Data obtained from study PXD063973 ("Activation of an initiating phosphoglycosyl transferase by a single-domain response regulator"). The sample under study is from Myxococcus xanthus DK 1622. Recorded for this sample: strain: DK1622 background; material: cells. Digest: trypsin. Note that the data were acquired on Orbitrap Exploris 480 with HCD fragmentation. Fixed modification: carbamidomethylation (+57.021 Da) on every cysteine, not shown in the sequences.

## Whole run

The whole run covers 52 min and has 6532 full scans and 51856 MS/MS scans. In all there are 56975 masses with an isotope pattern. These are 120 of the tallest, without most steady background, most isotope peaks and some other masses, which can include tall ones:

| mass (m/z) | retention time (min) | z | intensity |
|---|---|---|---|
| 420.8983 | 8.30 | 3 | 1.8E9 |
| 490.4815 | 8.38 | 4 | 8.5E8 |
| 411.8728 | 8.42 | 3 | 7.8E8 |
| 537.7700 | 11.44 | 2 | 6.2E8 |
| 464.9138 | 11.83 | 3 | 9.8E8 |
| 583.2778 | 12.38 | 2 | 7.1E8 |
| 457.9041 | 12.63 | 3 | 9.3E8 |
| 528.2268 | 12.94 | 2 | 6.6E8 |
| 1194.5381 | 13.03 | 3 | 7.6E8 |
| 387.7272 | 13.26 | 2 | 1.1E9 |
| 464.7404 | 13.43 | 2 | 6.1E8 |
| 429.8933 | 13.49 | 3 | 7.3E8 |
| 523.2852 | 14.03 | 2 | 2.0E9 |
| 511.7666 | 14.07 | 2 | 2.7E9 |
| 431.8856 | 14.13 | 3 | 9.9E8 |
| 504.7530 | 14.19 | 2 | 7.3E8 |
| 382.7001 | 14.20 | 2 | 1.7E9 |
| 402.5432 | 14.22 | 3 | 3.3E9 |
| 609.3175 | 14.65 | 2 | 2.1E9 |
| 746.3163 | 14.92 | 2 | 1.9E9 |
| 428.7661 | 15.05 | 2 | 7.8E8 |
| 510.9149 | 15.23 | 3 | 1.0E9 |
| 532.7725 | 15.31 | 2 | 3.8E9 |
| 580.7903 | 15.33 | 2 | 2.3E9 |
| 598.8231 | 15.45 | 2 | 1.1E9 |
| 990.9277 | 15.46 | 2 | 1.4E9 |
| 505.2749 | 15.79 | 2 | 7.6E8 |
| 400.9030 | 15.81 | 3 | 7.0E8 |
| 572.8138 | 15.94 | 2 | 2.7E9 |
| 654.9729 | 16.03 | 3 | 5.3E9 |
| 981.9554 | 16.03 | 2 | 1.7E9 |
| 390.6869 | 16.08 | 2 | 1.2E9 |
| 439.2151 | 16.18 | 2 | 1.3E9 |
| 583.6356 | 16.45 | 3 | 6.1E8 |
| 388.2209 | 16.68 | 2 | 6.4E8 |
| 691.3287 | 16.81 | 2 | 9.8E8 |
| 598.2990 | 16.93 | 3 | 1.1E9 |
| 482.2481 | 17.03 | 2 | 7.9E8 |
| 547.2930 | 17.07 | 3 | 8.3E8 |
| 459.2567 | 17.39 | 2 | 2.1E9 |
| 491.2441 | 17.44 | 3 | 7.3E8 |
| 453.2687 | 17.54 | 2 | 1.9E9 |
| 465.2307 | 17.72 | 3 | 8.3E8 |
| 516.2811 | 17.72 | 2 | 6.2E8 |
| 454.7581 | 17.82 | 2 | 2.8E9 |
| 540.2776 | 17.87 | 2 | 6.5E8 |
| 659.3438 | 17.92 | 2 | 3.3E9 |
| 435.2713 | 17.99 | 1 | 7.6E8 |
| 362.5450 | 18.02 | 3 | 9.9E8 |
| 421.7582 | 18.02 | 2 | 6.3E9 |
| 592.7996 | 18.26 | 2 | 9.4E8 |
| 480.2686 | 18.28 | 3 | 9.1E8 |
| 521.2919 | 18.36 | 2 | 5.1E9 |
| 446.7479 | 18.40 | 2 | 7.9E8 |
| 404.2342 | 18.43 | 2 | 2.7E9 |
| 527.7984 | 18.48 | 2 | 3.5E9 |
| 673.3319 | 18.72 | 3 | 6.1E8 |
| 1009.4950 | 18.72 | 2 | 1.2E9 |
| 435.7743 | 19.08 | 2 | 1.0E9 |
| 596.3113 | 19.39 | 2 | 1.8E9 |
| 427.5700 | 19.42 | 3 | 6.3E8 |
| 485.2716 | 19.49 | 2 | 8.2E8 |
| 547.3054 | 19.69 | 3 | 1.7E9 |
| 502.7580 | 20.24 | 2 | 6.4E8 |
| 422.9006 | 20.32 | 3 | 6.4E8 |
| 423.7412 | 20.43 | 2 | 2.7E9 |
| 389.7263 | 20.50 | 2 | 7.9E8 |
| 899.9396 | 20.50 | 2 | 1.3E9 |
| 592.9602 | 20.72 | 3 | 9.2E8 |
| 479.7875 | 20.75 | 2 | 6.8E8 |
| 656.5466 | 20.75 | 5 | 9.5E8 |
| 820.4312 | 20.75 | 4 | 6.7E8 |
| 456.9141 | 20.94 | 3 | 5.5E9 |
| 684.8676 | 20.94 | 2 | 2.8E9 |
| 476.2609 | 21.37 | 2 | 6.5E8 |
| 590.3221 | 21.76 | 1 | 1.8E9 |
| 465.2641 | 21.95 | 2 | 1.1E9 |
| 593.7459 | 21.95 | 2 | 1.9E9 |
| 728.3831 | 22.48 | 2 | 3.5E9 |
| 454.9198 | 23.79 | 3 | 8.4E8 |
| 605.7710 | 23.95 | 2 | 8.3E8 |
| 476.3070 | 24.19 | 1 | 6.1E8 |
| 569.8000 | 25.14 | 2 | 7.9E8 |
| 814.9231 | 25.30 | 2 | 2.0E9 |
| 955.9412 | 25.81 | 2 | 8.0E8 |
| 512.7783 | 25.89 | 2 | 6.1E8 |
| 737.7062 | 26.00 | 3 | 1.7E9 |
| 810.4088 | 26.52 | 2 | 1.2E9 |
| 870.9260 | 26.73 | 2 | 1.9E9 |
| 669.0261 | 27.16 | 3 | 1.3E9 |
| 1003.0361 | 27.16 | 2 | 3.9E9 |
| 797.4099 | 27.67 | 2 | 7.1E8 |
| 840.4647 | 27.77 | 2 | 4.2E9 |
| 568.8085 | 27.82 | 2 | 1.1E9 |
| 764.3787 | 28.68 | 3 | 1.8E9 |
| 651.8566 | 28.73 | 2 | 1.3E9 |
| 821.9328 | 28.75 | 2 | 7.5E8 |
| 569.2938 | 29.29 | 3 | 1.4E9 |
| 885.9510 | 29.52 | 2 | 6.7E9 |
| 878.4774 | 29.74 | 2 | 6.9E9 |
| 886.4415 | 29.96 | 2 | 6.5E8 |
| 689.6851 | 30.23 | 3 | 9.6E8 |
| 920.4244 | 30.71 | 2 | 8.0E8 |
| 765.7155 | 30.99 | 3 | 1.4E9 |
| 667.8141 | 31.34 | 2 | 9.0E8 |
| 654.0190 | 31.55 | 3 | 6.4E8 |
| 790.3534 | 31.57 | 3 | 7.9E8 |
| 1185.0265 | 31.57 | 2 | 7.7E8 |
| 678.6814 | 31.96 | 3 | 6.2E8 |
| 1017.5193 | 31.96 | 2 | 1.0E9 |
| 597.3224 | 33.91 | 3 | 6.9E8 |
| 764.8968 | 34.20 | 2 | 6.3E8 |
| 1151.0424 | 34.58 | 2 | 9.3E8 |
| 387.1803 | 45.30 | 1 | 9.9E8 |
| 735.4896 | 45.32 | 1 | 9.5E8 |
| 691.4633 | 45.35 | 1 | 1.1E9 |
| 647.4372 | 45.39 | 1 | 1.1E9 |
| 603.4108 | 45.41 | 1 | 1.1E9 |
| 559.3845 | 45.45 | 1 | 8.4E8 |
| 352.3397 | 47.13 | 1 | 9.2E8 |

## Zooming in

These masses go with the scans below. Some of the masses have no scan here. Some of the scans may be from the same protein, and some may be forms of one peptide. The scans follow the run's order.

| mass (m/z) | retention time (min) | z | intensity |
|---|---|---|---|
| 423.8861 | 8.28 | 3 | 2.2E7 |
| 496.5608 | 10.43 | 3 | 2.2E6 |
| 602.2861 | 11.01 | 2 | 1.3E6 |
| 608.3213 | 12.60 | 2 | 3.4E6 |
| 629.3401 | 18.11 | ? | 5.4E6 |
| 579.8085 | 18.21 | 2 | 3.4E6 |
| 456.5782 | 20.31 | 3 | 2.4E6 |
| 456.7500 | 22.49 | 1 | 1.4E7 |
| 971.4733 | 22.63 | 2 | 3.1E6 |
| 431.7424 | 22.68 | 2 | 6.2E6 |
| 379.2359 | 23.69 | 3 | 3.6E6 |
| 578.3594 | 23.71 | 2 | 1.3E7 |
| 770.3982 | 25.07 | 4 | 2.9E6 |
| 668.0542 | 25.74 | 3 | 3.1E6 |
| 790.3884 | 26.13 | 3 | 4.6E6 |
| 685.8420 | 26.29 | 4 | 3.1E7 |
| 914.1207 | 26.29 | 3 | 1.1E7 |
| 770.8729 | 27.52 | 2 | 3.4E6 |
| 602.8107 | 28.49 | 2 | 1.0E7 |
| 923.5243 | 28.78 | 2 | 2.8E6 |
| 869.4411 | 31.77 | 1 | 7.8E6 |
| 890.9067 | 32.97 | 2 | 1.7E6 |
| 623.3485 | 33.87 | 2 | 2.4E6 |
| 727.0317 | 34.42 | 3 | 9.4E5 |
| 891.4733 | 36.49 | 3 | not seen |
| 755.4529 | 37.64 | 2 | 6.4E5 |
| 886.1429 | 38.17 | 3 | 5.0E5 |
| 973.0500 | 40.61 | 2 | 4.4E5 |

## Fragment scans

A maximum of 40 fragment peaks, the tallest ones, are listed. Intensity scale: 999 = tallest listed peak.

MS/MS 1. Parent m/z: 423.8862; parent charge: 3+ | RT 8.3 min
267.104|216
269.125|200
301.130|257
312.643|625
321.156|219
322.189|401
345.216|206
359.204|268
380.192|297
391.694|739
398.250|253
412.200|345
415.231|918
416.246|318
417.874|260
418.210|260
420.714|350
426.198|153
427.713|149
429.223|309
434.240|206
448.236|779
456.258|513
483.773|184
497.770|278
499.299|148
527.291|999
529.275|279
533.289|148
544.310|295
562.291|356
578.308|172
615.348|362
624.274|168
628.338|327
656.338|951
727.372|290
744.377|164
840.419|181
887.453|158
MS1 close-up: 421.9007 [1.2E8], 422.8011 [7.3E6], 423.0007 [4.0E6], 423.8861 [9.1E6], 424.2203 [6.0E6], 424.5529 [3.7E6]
Peak annotations:
y4 415.231
y5 +N 529.275
y6 +V 628.338
y8 +PD 840.419
y8^2+ 420.714
b3 +KYH 429.223
b5^2+ +PD 321.156
b7^2+ +VN 427.713
b3-17 412.200
b5-17 624.274
b5-17^2+ 312.643
precursor-17^3+ 417.874
NPG internal 269.125
PDVN internal 426.198
precursor-17^3+ M+1 418.210
Peptide call: KYHPDVNPGNK via the M+1 peak
Probability: 55%
Source protein: Chaperone protein DnaJ (dnaJ, Q8KRC9), if the peptide is right

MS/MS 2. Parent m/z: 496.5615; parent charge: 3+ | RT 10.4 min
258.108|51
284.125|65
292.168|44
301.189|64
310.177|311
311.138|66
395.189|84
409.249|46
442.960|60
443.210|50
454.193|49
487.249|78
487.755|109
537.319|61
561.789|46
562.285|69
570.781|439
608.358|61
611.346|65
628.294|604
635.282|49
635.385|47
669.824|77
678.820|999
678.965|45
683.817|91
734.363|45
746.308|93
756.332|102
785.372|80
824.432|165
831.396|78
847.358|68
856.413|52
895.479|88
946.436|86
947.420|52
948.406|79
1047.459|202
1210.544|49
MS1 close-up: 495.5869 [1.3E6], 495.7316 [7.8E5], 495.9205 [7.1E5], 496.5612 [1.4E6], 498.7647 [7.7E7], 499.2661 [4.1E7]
Peak annotations:
y2 +YK 310.177
y3 +V 409.249
y5 +TT 611.346
y9^2+ 570.781
y10^2+ +D 628.294
y11^2+ +T 678.820
y2-18 292.168
y11-18^2+ 669.824
Peptide call: MTDEREDTTVYK
Probability: 99%
Source protein: MbtH-like domain protein (MXAN_3118, Q1D7Q2)

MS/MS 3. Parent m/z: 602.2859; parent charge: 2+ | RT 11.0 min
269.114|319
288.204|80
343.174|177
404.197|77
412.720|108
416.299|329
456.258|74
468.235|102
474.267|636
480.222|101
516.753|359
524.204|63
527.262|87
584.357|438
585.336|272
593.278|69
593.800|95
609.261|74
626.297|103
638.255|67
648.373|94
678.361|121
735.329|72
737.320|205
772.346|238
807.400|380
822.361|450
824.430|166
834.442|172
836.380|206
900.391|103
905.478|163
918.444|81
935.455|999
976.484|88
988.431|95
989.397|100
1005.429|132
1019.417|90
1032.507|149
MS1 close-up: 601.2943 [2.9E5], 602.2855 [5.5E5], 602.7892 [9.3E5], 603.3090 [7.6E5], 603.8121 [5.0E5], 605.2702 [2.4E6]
Peak annotations:
y2 +YS 269.114
y8 1005.429
b6 678.361
b7 +E 807.400
b7^2+ 404.197
b8 +Q 935.455
b8^2+ 468.235
b8-17 918.444
precursor-18^2+ 593.278
VNHE internal 480.222
Peptide call: VVVNHEEQYS
Probability: 50%
Source protein: MbtH-like domain protein (MXAN_3118, Q1D7Q2), if the peptide is right

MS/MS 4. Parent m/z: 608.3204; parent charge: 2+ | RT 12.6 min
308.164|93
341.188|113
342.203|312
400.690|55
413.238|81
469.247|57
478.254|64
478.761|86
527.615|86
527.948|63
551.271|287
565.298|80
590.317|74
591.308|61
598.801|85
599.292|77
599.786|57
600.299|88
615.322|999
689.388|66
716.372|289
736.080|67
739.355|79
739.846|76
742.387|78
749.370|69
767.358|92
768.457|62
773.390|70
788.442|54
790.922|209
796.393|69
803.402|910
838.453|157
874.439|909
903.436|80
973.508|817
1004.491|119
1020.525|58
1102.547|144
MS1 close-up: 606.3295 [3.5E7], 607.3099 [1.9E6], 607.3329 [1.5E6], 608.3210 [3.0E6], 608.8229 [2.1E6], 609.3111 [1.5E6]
Peak annotations:
y6 615.322
y6^2+ 308.164
y7 +T 716.372
y8 +S 803.402
y9 +A 874.439
y10 +V 973.508
y11 +E 1102.547
b3 +IEV 342.203
b4 +A 413.238
y10-18^2+ 478.254
Peptide call: IEVASTPGQGTR
Probability: 99%
Source protein: histidine kinase (MXAN_6029, Q1CZK9)

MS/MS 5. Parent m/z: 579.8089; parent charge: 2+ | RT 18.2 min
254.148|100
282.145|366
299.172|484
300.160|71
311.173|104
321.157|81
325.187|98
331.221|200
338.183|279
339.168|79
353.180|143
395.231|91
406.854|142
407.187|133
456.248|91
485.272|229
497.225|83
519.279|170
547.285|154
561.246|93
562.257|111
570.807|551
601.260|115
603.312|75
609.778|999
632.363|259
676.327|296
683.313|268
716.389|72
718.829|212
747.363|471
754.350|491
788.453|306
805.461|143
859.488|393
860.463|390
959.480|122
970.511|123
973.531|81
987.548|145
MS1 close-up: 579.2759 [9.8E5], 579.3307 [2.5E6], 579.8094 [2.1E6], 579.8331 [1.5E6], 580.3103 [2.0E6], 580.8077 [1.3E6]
Peak annotations:
y5 547.285
y6 +E 676.327
y7 +A 747.363
y9 +LL 973.531
b3 +QGL 299.172
b3-17 282.145
b4-17 395.231
precursor-18^2+ 570.807
Peptide call: QGLLAETAEAR
Probability: 99%
Source protein: histidine kinase (MXAN_6029, Q1CZK9)

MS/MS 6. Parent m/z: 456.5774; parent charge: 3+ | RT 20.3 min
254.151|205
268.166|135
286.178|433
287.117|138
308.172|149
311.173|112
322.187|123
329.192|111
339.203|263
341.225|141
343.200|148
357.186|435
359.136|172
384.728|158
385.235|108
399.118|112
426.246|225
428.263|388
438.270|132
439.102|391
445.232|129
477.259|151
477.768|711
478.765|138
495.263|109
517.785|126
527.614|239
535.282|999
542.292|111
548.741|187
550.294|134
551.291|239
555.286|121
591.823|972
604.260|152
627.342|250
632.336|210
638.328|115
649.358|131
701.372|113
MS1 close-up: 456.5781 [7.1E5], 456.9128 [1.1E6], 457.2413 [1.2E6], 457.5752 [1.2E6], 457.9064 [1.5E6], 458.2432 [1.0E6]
Peak annotations:
y3 +PGR 329.192
y4 +P 426.246
y7^2+ +VSR 384.728
y8^2+ +W 477.768
y9^2+ +D 535.282
y10^2+ +I 591.823
y11^2+ +A 627.342
Peptide call: NAIDWVSRPPGR
Probability: 99%
Source protein: NADPH-dependent FMN reductase (MXAN_6498, Q1CYA2)

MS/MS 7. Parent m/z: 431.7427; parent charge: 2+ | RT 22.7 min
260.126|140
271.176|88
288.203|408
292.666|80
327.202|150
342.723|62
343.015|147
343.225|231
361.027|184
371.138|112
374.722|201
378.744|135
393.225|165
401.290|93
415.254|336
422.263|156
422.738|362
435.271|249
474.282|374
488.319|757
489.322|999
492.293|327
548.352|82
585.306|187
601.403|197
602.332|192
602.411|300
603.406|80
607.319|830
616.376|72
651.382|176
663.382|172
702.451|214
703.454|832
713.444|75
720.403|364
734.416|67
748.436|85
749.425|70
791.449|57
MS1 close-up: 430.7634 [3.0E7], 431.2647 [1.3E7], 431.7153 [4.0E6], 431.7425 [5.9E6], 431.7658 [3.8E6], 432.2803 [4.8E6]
Peak annotations:
y3 +FAR 393.225
y4 +V 492.293
y5 +D 607.319
y6 +I 720.403
y4-18 474.282
precursor-18^2+ 422.738
Peptide call: AAIDVFAR
Probability: 95%
Source protein: Transcriptional regulator, TetR family (MXAN_2711, Q1D8U5)
Another precursor seems to contribute: SATISLLR, charge 2, m/z 430.76; its peaks: b3 260.126, y2 288.203, y3 401.290, y4 488.319, y5 601.403, y6 702.451

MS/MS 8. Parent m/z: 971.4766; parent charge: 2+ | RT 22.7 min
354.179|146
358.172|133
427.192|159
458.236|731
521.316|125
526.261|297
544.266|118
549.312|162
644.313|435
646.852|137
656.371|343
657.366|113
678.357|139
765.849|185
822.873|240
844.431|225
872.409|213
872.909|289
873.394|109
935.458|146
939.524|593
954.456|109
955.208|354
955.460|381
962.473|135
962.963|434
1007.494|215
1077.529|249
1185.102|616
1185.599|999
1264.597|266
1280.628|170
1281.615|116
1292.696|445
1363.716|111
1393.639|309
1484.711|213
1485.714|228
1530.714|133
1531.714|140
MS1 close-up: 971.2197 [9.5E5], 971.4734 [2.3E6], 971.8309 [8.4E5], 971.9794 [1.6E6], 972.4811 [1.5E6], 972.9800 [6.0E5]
Peak annotations:
y4 458.236
y5 +W 644.313
y7 +SI 844.431
y8 +Y 1007.494
y10 +EQ 1264.597
y11 +E 1393.639
y12^2+ +H 765.849
y13^2+ +N 822.873
y14^2+ +V 872.409
b5 549.312
b6 +E 678.357
b8 +EQ 935.458
b12 1484.711
b11-18 1280.628
b11-17 1281.615
a5 521.316
precursor-18^2+ 962.473
precursor-17^2+ 962.963
y14^2+ M+1 872.909
b12 M+1 1485.714
Peptide call: VVVNHEEQYSIWPADR
Probability: 99%
Source protein: MbtH-like domain protein (MXAN_3118, Q1D7Q2)
Another precursor seems to contribute: TQQSVPPAASGPAQTQAPQQPSVPDVVAR, charge 3, m/z 971.50; its peaks: b3 358.172, y6 656.371, y9 939.524, y12 1292.696

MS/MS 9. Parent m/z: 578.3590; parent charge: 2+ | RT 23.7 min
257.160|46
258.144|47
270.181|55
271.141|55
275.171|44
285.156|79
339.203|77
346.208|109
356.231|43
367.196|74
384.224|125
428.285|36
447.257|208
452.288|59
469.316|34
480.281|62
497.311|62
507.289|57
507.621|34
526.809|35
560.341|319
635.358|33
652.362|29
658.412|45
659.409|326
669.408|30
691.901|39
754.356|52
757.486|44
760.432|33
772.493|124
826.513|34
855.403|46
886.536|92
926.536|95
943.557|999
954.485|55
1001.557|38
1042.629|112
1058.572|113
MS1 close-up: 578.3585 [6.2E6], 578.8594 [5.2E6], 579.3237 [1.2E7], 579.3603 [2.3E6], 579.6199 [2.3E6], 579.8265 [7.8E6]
Peak annotations:
y2 +QK 275.171
y3 +A 346.208
y4 +T 447.257
y5 +L 560.341
y6 +V 659.409
y7 +L 772.493
y8 +N 886.536
y9 +G 943.557
y10 +V 1042.629
b3 +LVG 270.181
b4 +N 384.224
b5 +L 497.311
y2-18 257.160
y2-17 258.144
y9-17 926.536
b4-17 367.196
b5-17 480.281
a4 356.231
a5 469.316
VGN internal 271.141
GNL internal 285.156
Peptide call: LVGNLVLTAQK
Probability: 99%
Source protein: OB-fold nucleic acid binding domain protein (MXAN_2808, Q1D8J8)

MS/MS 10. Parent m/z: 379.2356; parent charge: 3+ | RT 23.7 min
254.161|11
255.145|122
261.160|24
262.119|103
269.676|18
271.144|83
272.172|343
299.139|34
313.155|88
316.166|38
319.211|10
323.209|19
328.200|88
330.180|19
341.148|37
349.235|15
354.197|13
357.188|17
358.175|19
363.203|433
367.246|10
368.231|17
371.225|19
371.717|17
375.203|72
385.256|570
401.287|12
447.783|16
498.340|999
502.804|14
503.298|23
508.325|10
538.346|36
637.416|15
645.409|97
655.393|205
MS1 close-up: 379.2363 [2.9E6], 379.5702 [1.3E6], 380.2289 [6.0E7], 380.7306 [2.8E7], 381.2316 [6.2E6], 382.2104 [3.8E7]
Peak annotations:
y3 +LLR 401.287
y4 +H 538.346
y4^2+ 269.676
y5 +V 637.416
y5^2+ 319.211
y8^2+ +GSL 447.783
y9-18^2+ 502.804
y9-17^2+ 503.298
Peptide call: LQGSLVHLLR
Probability: 90%
Source protein: histidine kinase (MXAN_6029, Q1CZK9)

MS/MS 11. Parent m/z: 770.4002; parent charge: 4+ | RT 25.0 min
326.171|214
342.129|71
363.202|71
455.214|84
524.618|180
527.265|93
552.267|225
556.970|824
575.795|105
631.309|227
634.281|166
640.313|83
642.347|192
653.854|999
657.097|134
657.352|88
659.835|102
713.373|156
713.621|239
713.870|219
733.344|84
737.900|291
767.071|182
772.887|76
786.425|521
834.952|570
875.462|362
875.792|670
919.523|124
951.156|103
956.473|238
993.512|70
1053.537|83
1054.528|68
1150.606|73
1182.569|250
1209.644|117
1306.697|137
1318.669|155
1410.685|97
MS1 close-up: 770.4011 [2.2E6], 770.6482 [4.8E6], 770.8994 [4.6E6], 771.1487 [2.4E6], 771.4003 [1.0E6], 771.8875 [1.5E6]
Peak annotations:
y6 642.347
y12 1209.644
y13 +P 1306.697
y13^2+ 653.854
y15^2+ +PA 737.900
y16^2+ +P 786.425
y16^3+ 524.618
y17^2+ +P 834.952
y17^3+ 556.970
y22^3+ 767.071
y25^3+ +PLD 875.462
y27^4+ +PE 713.373
b3 +LDP 326.171
b4 +E 455.214
b5 +P 552.267
b12 1410.685
DPE internal 342.129
PPPA internal 363.202
PKEFE internal 631.309
y27^4+ M+1 713.621
y27^4+ M+2 713.870
y25^3+ M+1 875.792
Peptide call: LDPEPLDPKEFEPPPAPPAAEAKPAPETK
Probability: 90%
Source protein: OB-fold nucleic acid binding domain protein (MXAN_2808, Q1D8J8)

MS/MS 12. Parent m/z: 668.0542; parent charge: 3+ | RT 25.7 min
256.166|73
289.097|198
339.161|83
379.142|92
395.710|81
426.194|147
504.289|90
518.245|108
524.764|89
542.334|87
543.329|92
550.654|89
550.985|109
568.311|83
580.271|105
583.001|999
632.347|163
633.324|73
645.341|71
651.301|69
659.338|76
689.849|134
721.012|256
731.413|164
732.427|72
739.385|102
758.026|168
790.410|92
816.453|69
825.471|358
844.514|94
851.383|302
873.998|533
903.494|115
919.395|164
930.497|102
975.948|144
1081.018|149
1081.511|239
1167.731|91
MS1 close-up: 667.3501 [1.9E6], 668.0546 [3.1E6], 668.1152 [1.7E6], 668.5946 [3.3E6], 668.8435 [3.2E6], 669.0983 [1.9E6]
Peak annotations:
y5 504.289
y6 +Q 632.347
y7 +V 731.413
y11 1167.731
y16^2+ 825.471
y17^2+ +P 873.998
y17^3+ 583.001
b3 +ALA 256.166
y14-18^2+ 732.427
PPAEGQ internal 580.271
Peptide call: ALAPPAEGQPLLIVQSGGKR
Probability: 90%
Source protein: histidine kinase (MXAN_6029, Q1CZK9)

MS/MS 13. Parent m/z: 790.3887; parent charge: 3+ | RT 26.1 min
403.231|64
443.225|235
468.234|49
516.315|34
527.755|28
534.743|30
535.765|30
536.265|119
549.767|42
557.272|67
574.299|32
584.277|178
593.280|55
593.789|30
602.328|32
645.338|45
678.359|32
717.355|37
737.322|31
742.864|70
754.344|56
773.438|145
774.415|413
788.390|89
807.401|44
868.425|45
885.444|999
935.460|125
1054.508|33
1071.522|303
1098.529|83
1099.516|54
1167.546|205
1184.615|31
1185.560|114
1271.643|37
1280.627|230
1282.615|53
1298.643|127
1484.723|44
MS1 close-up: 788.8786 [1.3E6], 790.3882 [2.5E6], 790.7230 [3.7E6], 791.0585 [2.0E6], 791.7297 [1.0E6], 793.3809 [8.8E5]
Against scan 8, this peptide measures about 427.21 Da heavier. The peaks in common include that scan's b6, b8 and b12. Moved by the same mass: that scan's y4 to 885.444 (y8 here), y5 to 1071.522 (y9 here), y7 to 1271.643 (y11 here).
Peak annotations:
y5 602.328
y6 +D 717.355
y7 +A 788.390
y8 +P 885.444
y8^2+ 443.225
y9 +W 1071.522
y9^2+ 536.265
y10 +I 1184.615
y11 +S 1271.643
b6 678.359
b7 +E 807.401
b8 +Q 935.460
b8^2+ 468.234
b9 +Y 1098.529
b9^2+ 549.767
b10 +S 1185.560
b10^2+ 593.280
b11 +I 1298.643
b12 +W 1484.723
b12^2+ 742.864
y8-17 868.425
y9-17 1054.508
y9-17^2+ 527.755
b10-18 1167.546
b10-18^2+ 584.277
b11-18 1280.627
Peptide call: VVVNHEEQYSIWPADRENAL
Probability: 99%
Source protein: MbtH-like domain protein (MXAN_3118, Q1D7Q2)

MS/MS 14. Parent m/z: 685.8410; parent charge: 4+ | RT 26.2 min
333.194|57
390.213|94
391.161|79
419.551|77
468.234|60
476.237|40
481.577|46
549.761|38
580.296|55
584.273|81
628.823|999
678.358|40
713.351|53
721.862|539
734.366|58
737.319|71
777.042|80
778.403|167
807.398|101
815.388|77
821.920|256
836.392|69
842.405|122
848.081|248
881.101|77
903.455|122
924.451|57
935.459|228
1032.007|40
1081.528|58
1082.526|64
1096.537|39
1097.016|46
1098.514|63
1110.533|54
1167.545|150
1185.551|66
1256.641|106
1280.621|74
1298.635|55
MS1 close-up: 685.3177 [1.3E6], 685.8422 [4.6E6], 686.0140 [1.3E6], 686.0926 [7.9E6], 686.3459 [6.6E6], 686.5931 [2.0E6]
Against scan 13, this peptide measures about 371.19 Da heavier. Shared peaks include that scan's b6, b7, b8, b8^2+, b9, b9^2+, b10 and b11. Moved by the same mass, divided by the ion's charge: that scan's y8 to 1256.641 (y11 here), y8^2+ to 628.823 (y11^2+ here), y9^2+ to 721.862 (y12^2+ here).
Peak annotations:
y2 +WK 333.194
y3 +G 390.213
y10^2+ 580.296
y11 +P 1256.641
y11^2+ 628.823
y11^3+ 419.551
y12^2+ +W 721.862
y12^3+ 481.577
y13^2+ +I 778.403
y14^2+ +S 821.920
y15^2+ +Y 903.455
y17^2+ +EQ 1032.007
y18^2+ +E 1096.537
y19^3+ +H 777.042
y21^3+ +VN 848.081
y22^3+ +V 881.101
b6 678.358
b7 +E 807.398
b8 +Q 935.459
b8^2+ 468.234
b9 +Y 1098.514
b9^2+ 549.761
b10 +S 1185.551
b11 +I 1298.635
y12-17^2+ 713.351
b10-18 1167.545
b10-18^2+ 584.273
b11-18 1280.621
b19-18^2+ 1110.533
Peptide call: VVVNHEEQYSIWPADRENALGWK
Probability: 99%
Source protein: MbtH-like domain protein (MXAN_3118, Q1D7Q2)

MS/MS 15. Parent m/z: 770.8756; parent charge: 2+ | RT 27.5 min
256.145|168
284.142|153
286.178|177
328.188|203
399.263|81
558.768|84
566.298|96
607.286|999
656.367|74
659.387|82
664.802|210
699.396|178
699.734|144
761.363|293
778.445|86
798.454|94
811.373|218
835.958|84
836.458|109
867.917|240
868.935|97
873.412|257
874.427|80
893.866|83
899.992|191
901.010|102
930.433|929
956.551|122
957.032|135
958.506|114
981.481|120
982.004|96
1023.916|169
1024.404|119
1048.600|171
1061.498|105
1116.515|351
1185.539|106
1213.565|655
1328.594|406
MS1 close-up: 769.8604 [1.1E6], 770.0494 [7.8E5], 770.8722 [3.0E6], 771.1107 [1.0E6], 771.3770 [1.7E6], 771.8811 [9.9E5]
Peak annotations:
y4 566.298
y7 +GSY 873.412
y8 +G 930.433
y9 +W 1116.515
y10 +P 1213.565
y10^2+ 607.286
y11 +D 1328.594
y11^2+ 664.802
b3 +VID 328.188
PW-28 internal 256.145
PW internal 284.142
Peptide call: VIDPWGGSYYVER
Probability: 99%
Source protein: methylmalonyl-CoA mutase (mutB, Q1DA39)

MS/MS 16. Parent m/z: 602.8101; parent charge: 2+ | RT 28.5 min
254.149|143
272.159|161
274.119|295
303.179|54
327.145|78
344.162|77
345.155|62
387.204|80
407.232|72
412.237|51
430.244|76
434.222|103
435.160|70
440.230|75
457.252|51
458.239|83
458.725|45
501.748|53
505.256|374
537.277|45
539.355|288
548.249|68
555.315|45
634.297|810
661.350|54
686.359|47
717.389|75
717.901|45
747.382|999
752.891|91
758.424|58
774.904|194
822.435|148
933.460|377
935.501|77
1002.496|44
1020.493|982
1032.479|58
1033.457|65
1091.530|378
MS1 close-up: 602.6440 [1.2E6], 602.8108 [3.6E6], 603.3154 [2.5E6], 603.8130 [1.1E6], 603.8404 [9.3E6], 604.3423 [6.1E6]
Peak annotations:
y2 +QR 303.179
y3 +M 434.222
y4 +A 505.256
y5 +E 634.297
y6 +L 747.382
y7 +W 933.460
y8 +S 1020.493
y9 +A 1091.530
b3 +IAS 272.159
b4 +W 458.239
y7-17^2+ 458.725
y8-18^2+ 501.748
b3-18 254.149
b4-18 440.230
a4 430.244
SW internal 274.119
ASW-18 internal 327.145
ASW internal 345.155
SWL internal 387.204
Peptide call: IASWLEAMQR
Probability: 99%
Source protein: OB-fold nucleic acid binding domain protein (MXAN_2808, Q1D8J8)

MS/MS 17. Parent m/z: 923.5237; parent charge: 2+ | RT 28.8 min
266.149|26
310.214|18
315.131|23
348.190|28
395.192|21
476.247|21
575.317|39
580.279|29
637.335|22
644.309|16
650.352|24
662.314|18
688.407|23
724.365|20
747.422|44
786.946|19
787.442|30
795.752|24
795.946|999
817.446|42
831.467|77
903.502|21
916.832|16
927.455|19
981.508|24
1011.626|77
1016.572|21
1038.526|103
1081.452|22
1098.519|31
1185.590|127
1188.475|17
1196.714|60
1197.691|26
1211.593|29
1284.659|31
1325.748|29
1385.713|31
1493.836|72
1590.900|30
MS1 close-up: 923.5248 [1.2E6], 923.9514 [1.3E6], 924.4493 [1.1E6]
Compared with scan 12, this peptide measures about 156.11 Da lighter. Moved by the same mass, divided by the ion's charge: that scan's y5 to 348.190 (y4 here), y6 to 476.247 (y5 here), y7 to 575.317 (y6 here), y11 to 1011.626 (y10 here), y16^2+ to 747.422 (y15^2+ here).
Peak annotations:
y4 348.190
y5 +Q 476.247
y6 +V 575.317
y7 +I 688.407
y10 +PLL 1011.626
y12 +GQ 1196.714
y13 +E 1325.748
y15 +PA 1493.836
y15^2+ 747.422
y16 +P 1590.900
y16^2+ 795.946
y17^2+ +A 831.467
b7 650.352
y16-18^2+ 786.946
y16-17^2+ 787.442
APP internal 266.149
EGQ internal 315.131
PPAE internal 395.192
PPAEGQ internal 580.279
Peptide call: ALAPPAEGQPLLIVQSGGK
Probability: 99%
Source protein: histidine kinase (MXAN_6029, Q1CZK9)

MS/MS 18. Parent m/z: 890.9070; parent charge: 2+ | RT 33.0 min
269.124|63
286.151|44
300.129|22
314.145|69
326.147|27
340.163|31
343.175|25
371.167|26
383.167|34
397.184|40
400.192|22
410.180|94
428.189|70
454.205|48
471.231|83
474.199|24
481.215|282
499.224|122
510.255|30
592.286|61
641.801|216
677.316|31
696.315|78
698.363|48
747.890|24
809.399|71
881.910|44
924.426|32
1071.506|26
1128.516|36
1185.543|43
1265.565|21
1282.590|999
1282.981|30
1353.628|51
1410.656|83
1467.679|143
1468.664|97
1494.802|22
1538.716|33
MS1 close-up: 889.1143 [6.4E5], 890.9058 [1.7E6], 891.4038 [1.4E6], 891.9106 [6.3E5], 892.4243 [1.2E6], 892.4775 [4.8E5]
Peak annotations:
y4 510.255
y6 +GE 696.315
y7 +I 809.399
y8 +D 924.426
y9 +F 1071.506
y10 +G 1128.516
y11 +G 1185.543
y12 +P 1282.590
y12^2+ 641.801
y13 +A 1353.628
y13^2+ 677.316
y14 +G 1410.656
y15 +G 1467.679
y16 +A 1538.716
b5 314.145
b6 +G 371.167
b7 +G 428.189
b8 +A 499.224
y12-17 1265.565
b7-18 410.180
b8-18 481.215
a5 286.151
a6 343.175
a7 400.192
a8 471.231
precursor-18^2+ 881.910
PGGFD internal 474.199
Peptide call: GGGAAGGAPGGFDIGEMFGR
Probability: 99%
Source protein: Chaperone protein DnaJ (dnaJ, Q8KRC9)

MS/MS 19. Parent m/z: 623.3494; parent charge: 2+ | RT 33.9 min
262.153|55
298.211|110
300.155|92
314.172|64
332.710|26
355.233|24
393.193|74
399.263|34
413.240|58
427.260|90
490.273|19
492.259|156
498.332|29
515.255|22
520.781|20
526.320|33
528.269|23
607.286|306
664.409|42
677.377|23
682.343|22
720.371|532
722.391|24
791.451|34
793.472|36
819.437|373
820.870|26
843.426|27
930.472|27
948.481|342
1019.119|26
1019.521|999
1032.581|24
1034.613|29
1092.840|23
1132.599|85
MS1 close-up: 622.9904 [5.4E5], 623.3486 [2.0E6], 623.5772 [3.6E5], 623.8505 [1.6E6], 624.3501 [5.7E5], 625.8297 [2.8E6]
Peak annotations:
y2 +SR 262.153
y3 +M 393.193
y4 +V 492.259
y5 +D 607.286
y6 +L 720.371
y7 +V 819.437
y8 +E 948.481
y9 +A 1019.521
y10 +L 1132.599
b3 +LLA 298.211
b4 +E 427.260
b5 +V 526.320
y8-18 930.472
a4 399.263
a5 498.332
AEV internal 300.155
LAE internal 314.172
LAEV internal 413.240
Peptide call: LLAEVLDVMSR
Probability: 99%
Source protein: histidine kinase (MXAN_6029, Q1CZK9)

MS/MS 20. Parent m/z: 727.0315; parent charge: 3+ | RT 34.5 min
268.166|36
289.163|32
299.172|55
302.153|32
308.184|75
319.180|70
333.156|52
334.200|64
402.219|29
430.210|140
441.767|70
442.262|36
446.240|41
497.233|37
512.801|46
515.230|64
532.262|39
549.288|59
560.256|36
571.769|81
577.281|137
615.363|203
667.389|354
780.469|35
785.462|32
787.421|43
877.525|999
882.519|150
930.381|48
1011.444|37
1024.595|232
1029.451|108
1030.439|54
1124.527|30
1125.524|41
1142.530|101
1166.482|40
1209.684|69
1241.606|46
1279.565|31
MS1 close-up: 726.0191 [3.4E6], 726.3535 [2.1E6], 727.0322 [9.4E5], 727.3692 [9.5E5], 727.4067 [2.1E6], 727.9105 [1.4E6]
Peak annotations:
y5 615.363
y5^2+ 308.184
y7 +GL 785.462
y8 +P 882.519
y8^2+ 441.767
b11-18 1166.482
b12-18 1279.565
Peptide call: EDMEGVEHLGSLPGLPPFVR
Probability: 60%
Source protein: methylmalonyl-CoA mutase (mutB, Q1DA39), if the peptide is right

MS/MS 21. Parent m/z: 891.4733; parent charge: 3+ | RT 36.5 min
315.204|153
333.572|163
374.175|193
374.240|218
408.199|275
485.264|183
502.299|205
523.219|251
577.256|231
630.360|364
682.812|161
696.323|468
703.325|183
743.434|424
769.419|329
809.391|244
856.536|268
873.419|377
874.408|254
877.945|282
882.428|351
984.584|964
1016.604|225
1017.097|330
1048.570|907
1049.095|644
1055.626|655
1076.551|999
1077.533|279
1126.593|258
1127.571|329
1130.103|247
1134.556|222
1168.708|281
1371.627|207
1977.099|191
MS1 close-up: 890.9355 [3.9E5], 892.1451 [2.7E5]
Peak annotations:
y3 +VQK 374.240
y4 +Q 502.299
y5 +Q 630.360
y6 +L 743.434
y7 +L 856.536
y9 +GA 984.584
y10 +A 1055.626
y11 +L 1168.708
y19^2+ 1048.570
y20^2+ +Y 1130.103
b5 577.256
b12^2+ 696.323
b14^2+ +LL 809.391
b16^2+ +AG 873.419
y4-17 485.264
b20-17^2+ 1077.533
Peptide call: VADQYPM(ox)ADRDLLLAGALLQQVQK
Probability: 99%
Source protein: OB-fold nucleic acid binding domain protein (MXAN_2808, Q1D8J8)

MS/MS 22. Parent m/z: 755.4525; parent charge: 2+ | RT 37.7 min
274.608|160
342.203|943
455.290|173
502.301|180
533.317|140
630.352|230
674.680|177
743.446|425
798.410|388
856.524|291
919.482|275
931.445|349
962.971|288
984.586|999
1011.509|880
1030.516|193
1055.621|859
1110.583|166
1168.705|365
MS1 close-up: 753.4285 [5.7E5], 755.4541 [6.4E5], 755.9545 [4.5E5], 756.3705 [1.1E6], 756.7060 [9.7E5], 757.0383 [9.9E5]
Compared with scan 21, the neutral mass is about 1162.51 Da lighter. Recurring here: that scan's y4, y5, y6, y7, y9, y10 and y11.
Peak annotations:
y4 502.301
y5 +Q 630.352
y6 +L 743.446
y7 +L 856.524
y9 +GA 984.586
y10 +A 1055.621
y11 +L 1168.705
b3 +DLL 342.203
b4 +L 455.290
Peptide call: DLLLAGALLQQVQK
Probability: 99%
Source protein: OB-fold nucleic acid binding domain protein (MXAN_2808, Q1D8J8)

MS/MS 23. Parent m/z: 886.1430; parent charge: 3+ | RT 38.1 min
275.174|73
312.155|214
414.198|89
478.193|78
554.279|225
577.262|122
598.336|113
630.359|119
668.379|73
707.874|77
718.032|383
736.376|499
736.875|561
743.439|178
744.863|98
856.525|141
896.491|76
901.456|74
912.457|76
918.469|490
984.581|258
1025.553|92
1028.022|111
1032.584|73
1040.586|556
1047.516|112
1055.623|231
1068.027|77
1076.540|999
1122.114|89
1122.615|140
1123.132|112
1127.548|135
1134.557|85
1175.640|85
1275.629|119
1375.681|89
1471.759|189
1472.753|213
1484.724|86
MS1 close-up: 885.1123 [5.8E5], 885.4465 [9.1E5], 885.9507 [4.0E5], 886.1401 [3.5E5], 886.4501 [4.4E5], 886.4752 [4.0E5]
Relative to scan 21, this peptide measures about 15.99 Da lighter. The peaks in common include that scan's b5, y5, y6, y7, y9 and y10. Moved by the same mass, divided by the ion's charge: that scan's y19^2+ to 1040.586, y20^2+ to 1122.114.
Peak annotations:
y2 +QK 275.174
y5 +QQV 630.359
y6 +L 743.439
y7 +L 856.525
y9 +GA 984.581
y10 +A 1055.623
y19^2+ 1040.586
y20^2+ +Y 1122.114
b4 414.198
b5 +Y 577.262
b13^2+ 744.863
ADQY internal 478.193
y20^2+ M+1 1122.615
Peptide call: VADQYPMADRDLLLAGALLQQVQK
Probability: 90%
Source protein: OB-fold nucleic acid binding domain protein (MXAN_2808, Q1D8J8)

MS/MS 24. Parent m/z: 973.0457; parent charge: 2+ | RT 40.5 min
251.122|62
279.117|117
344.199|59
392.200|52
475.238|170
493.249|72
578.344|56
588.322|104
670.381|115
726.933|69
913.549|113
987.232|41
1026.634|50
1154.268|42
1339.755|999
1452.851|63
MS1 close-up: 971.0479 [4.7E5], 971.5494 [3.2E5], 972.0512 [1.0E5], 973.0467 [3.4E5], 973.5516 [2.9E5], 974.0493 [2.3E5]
Peak annotations:
y9 913.549
y10 +L 1026.634
y13 +PTD 1339.755
y13^2+ 670.381
y14 +L 1452.851
y14^2+ 726.933
b2 +FM 279.117
b3 +L 392.200
b4 +T 493.249
b4-18 475.238
b5-18 588.322
a2 251.122
Peptide call: FMLTLPTDLGSSPVLVVR
Probability: 90%
Source protein: histidine kinase (MXAN_6029, Q1CZK9)

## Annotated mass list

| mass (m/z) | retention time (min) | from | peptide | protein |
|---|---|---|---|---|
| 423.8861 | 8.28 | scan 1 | KYHPDVNPGNK via the M+1 peak (uncertain) | dnaJ, if the peptide is right |
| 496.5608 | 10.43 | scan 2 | MTDEREDTTVYK | MbtH-like domain protein (Q1D7Q2) |
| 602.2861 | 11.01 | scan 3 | VVVNHEEQYS (uncertain) | MbtH-like domain protein (Q1D7Q2), if the peptide is right |
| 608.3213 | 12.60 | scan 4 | IEVASTPGQGTR | histidine kinase (Q1CZK9) |
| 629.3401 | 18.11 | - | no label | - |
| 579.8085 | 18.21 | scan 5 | QGLLAETAEAR | histidine kinase (Q1CZK9) |
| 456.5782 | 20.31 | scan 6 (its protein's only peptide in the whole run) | NAIDWVSRPPGR | NADPH-dependent FMN reductase (Q1CYA2) (rests on one peptide) |
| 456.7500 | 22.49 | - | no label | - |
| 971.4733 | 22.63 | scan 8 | VVVNHEEQYSIWPADR | MbtH-like domain protein (Q1D7Q2) |
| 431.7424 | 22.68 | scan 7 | AAIDVFAR | Transcriptional regulator, TetR family (Q1D8U5) |
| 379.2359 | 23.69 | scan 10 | LQGSLVHLLR | histidine kinase (Q1CZK9) |
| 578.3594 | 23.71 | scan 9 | LVGNLVLTAQK | OB-fold nucleic acid binding domain protein (Q1D8J8) |
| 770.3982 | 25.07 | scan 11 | LDPEPLDPKEFEPPPAPPAAEAKPAPETK | OB-fold nucleic acid binding domain protein (Q1D8J8) |
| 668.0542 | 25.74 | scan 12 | ALAPPAEGQPLLIVQSGGKR | histidine kinase (Q1CZK9) |
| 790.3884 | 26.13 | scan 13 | VVVNHEEQYSIWPADRENAL | MbtH-like domain protein (Q1D7Q2) |
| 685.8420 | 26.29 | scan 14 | VVVNHEEQYSIWPADRENALGWK | MbtH-like domain protein (Q1D7Q2) |
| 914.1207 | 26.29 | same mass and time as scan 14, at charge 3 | VVVNHEEQYSIWPADRENALGWK | MbtH-like domain protein (Q1D7Q2) |
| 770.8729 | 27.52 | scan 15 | VIDPWGGSYYVER | mutB |
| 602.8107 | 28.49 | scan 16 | IASWLEAMQR | OB-fold nucleic acid binding domain protein (Q1D8J8) |
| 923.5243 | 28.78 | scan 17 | ALAPPAEGQPLLIVQSGGK | histidine kinase (Q1CZK9) |
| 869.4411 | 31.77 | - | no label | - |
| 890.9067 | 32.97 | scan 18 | GGGAAGGAPGGFDIGEMFGR | dnaJ |
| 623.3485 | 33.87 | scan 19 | LLAEVLDVMSR | histidine kinase (Q1CZK9) |
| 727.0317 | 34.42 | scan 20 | EDMEGVEHLGSLPGLPPFVR (uncertain) | mutB, if the peptide is right |
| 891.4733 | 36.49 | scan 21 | VADQYPM(ox)ADRDLLLAGALLQQVQK | OB-fold nucleic acid binding domain protein (Q1D8J8) |
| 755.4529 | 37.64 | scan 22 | DLLLAGALLQQVQK | OB-fold nucleic acid binding domain protein (Q1D8J8) |
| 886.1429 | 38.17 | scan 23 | VADQYPMADRDLLLAGALLQQVQK | OB-fold nucleic acid binding domain protein (Q1D8J8) |
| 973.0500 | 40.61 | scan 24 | FMLTLPTDLGSSPVLVVR | histidine kinase (Q1CZK9) |

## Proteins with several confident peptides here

- Scans 2, 8, 13 and 14: 4 peptides of MbtH-like domain protein (MXAN_3118, Q1D7Q2). These scans cover residues 1-35 of its 71 residues. Scan 3 may belong here too.
- Scans 4, 5, 10, 12, 17, 19 and 24: 7 peptides of histidine kinase (MXAN_6029, Q1CZK9). These scans cover residues 217-227, 304-313, 426-455, 508-527 and 699-709 of its 714 residues.
- Scans 9, 11, 16, 21, 22 and 23: 5 peptides of OB-fold nucleic acid binding domain protein (MXAN_2808, Q1D8J8). These scans cover residues 94-122, 222-245, 258-268 and 324-333 of its 466 residues.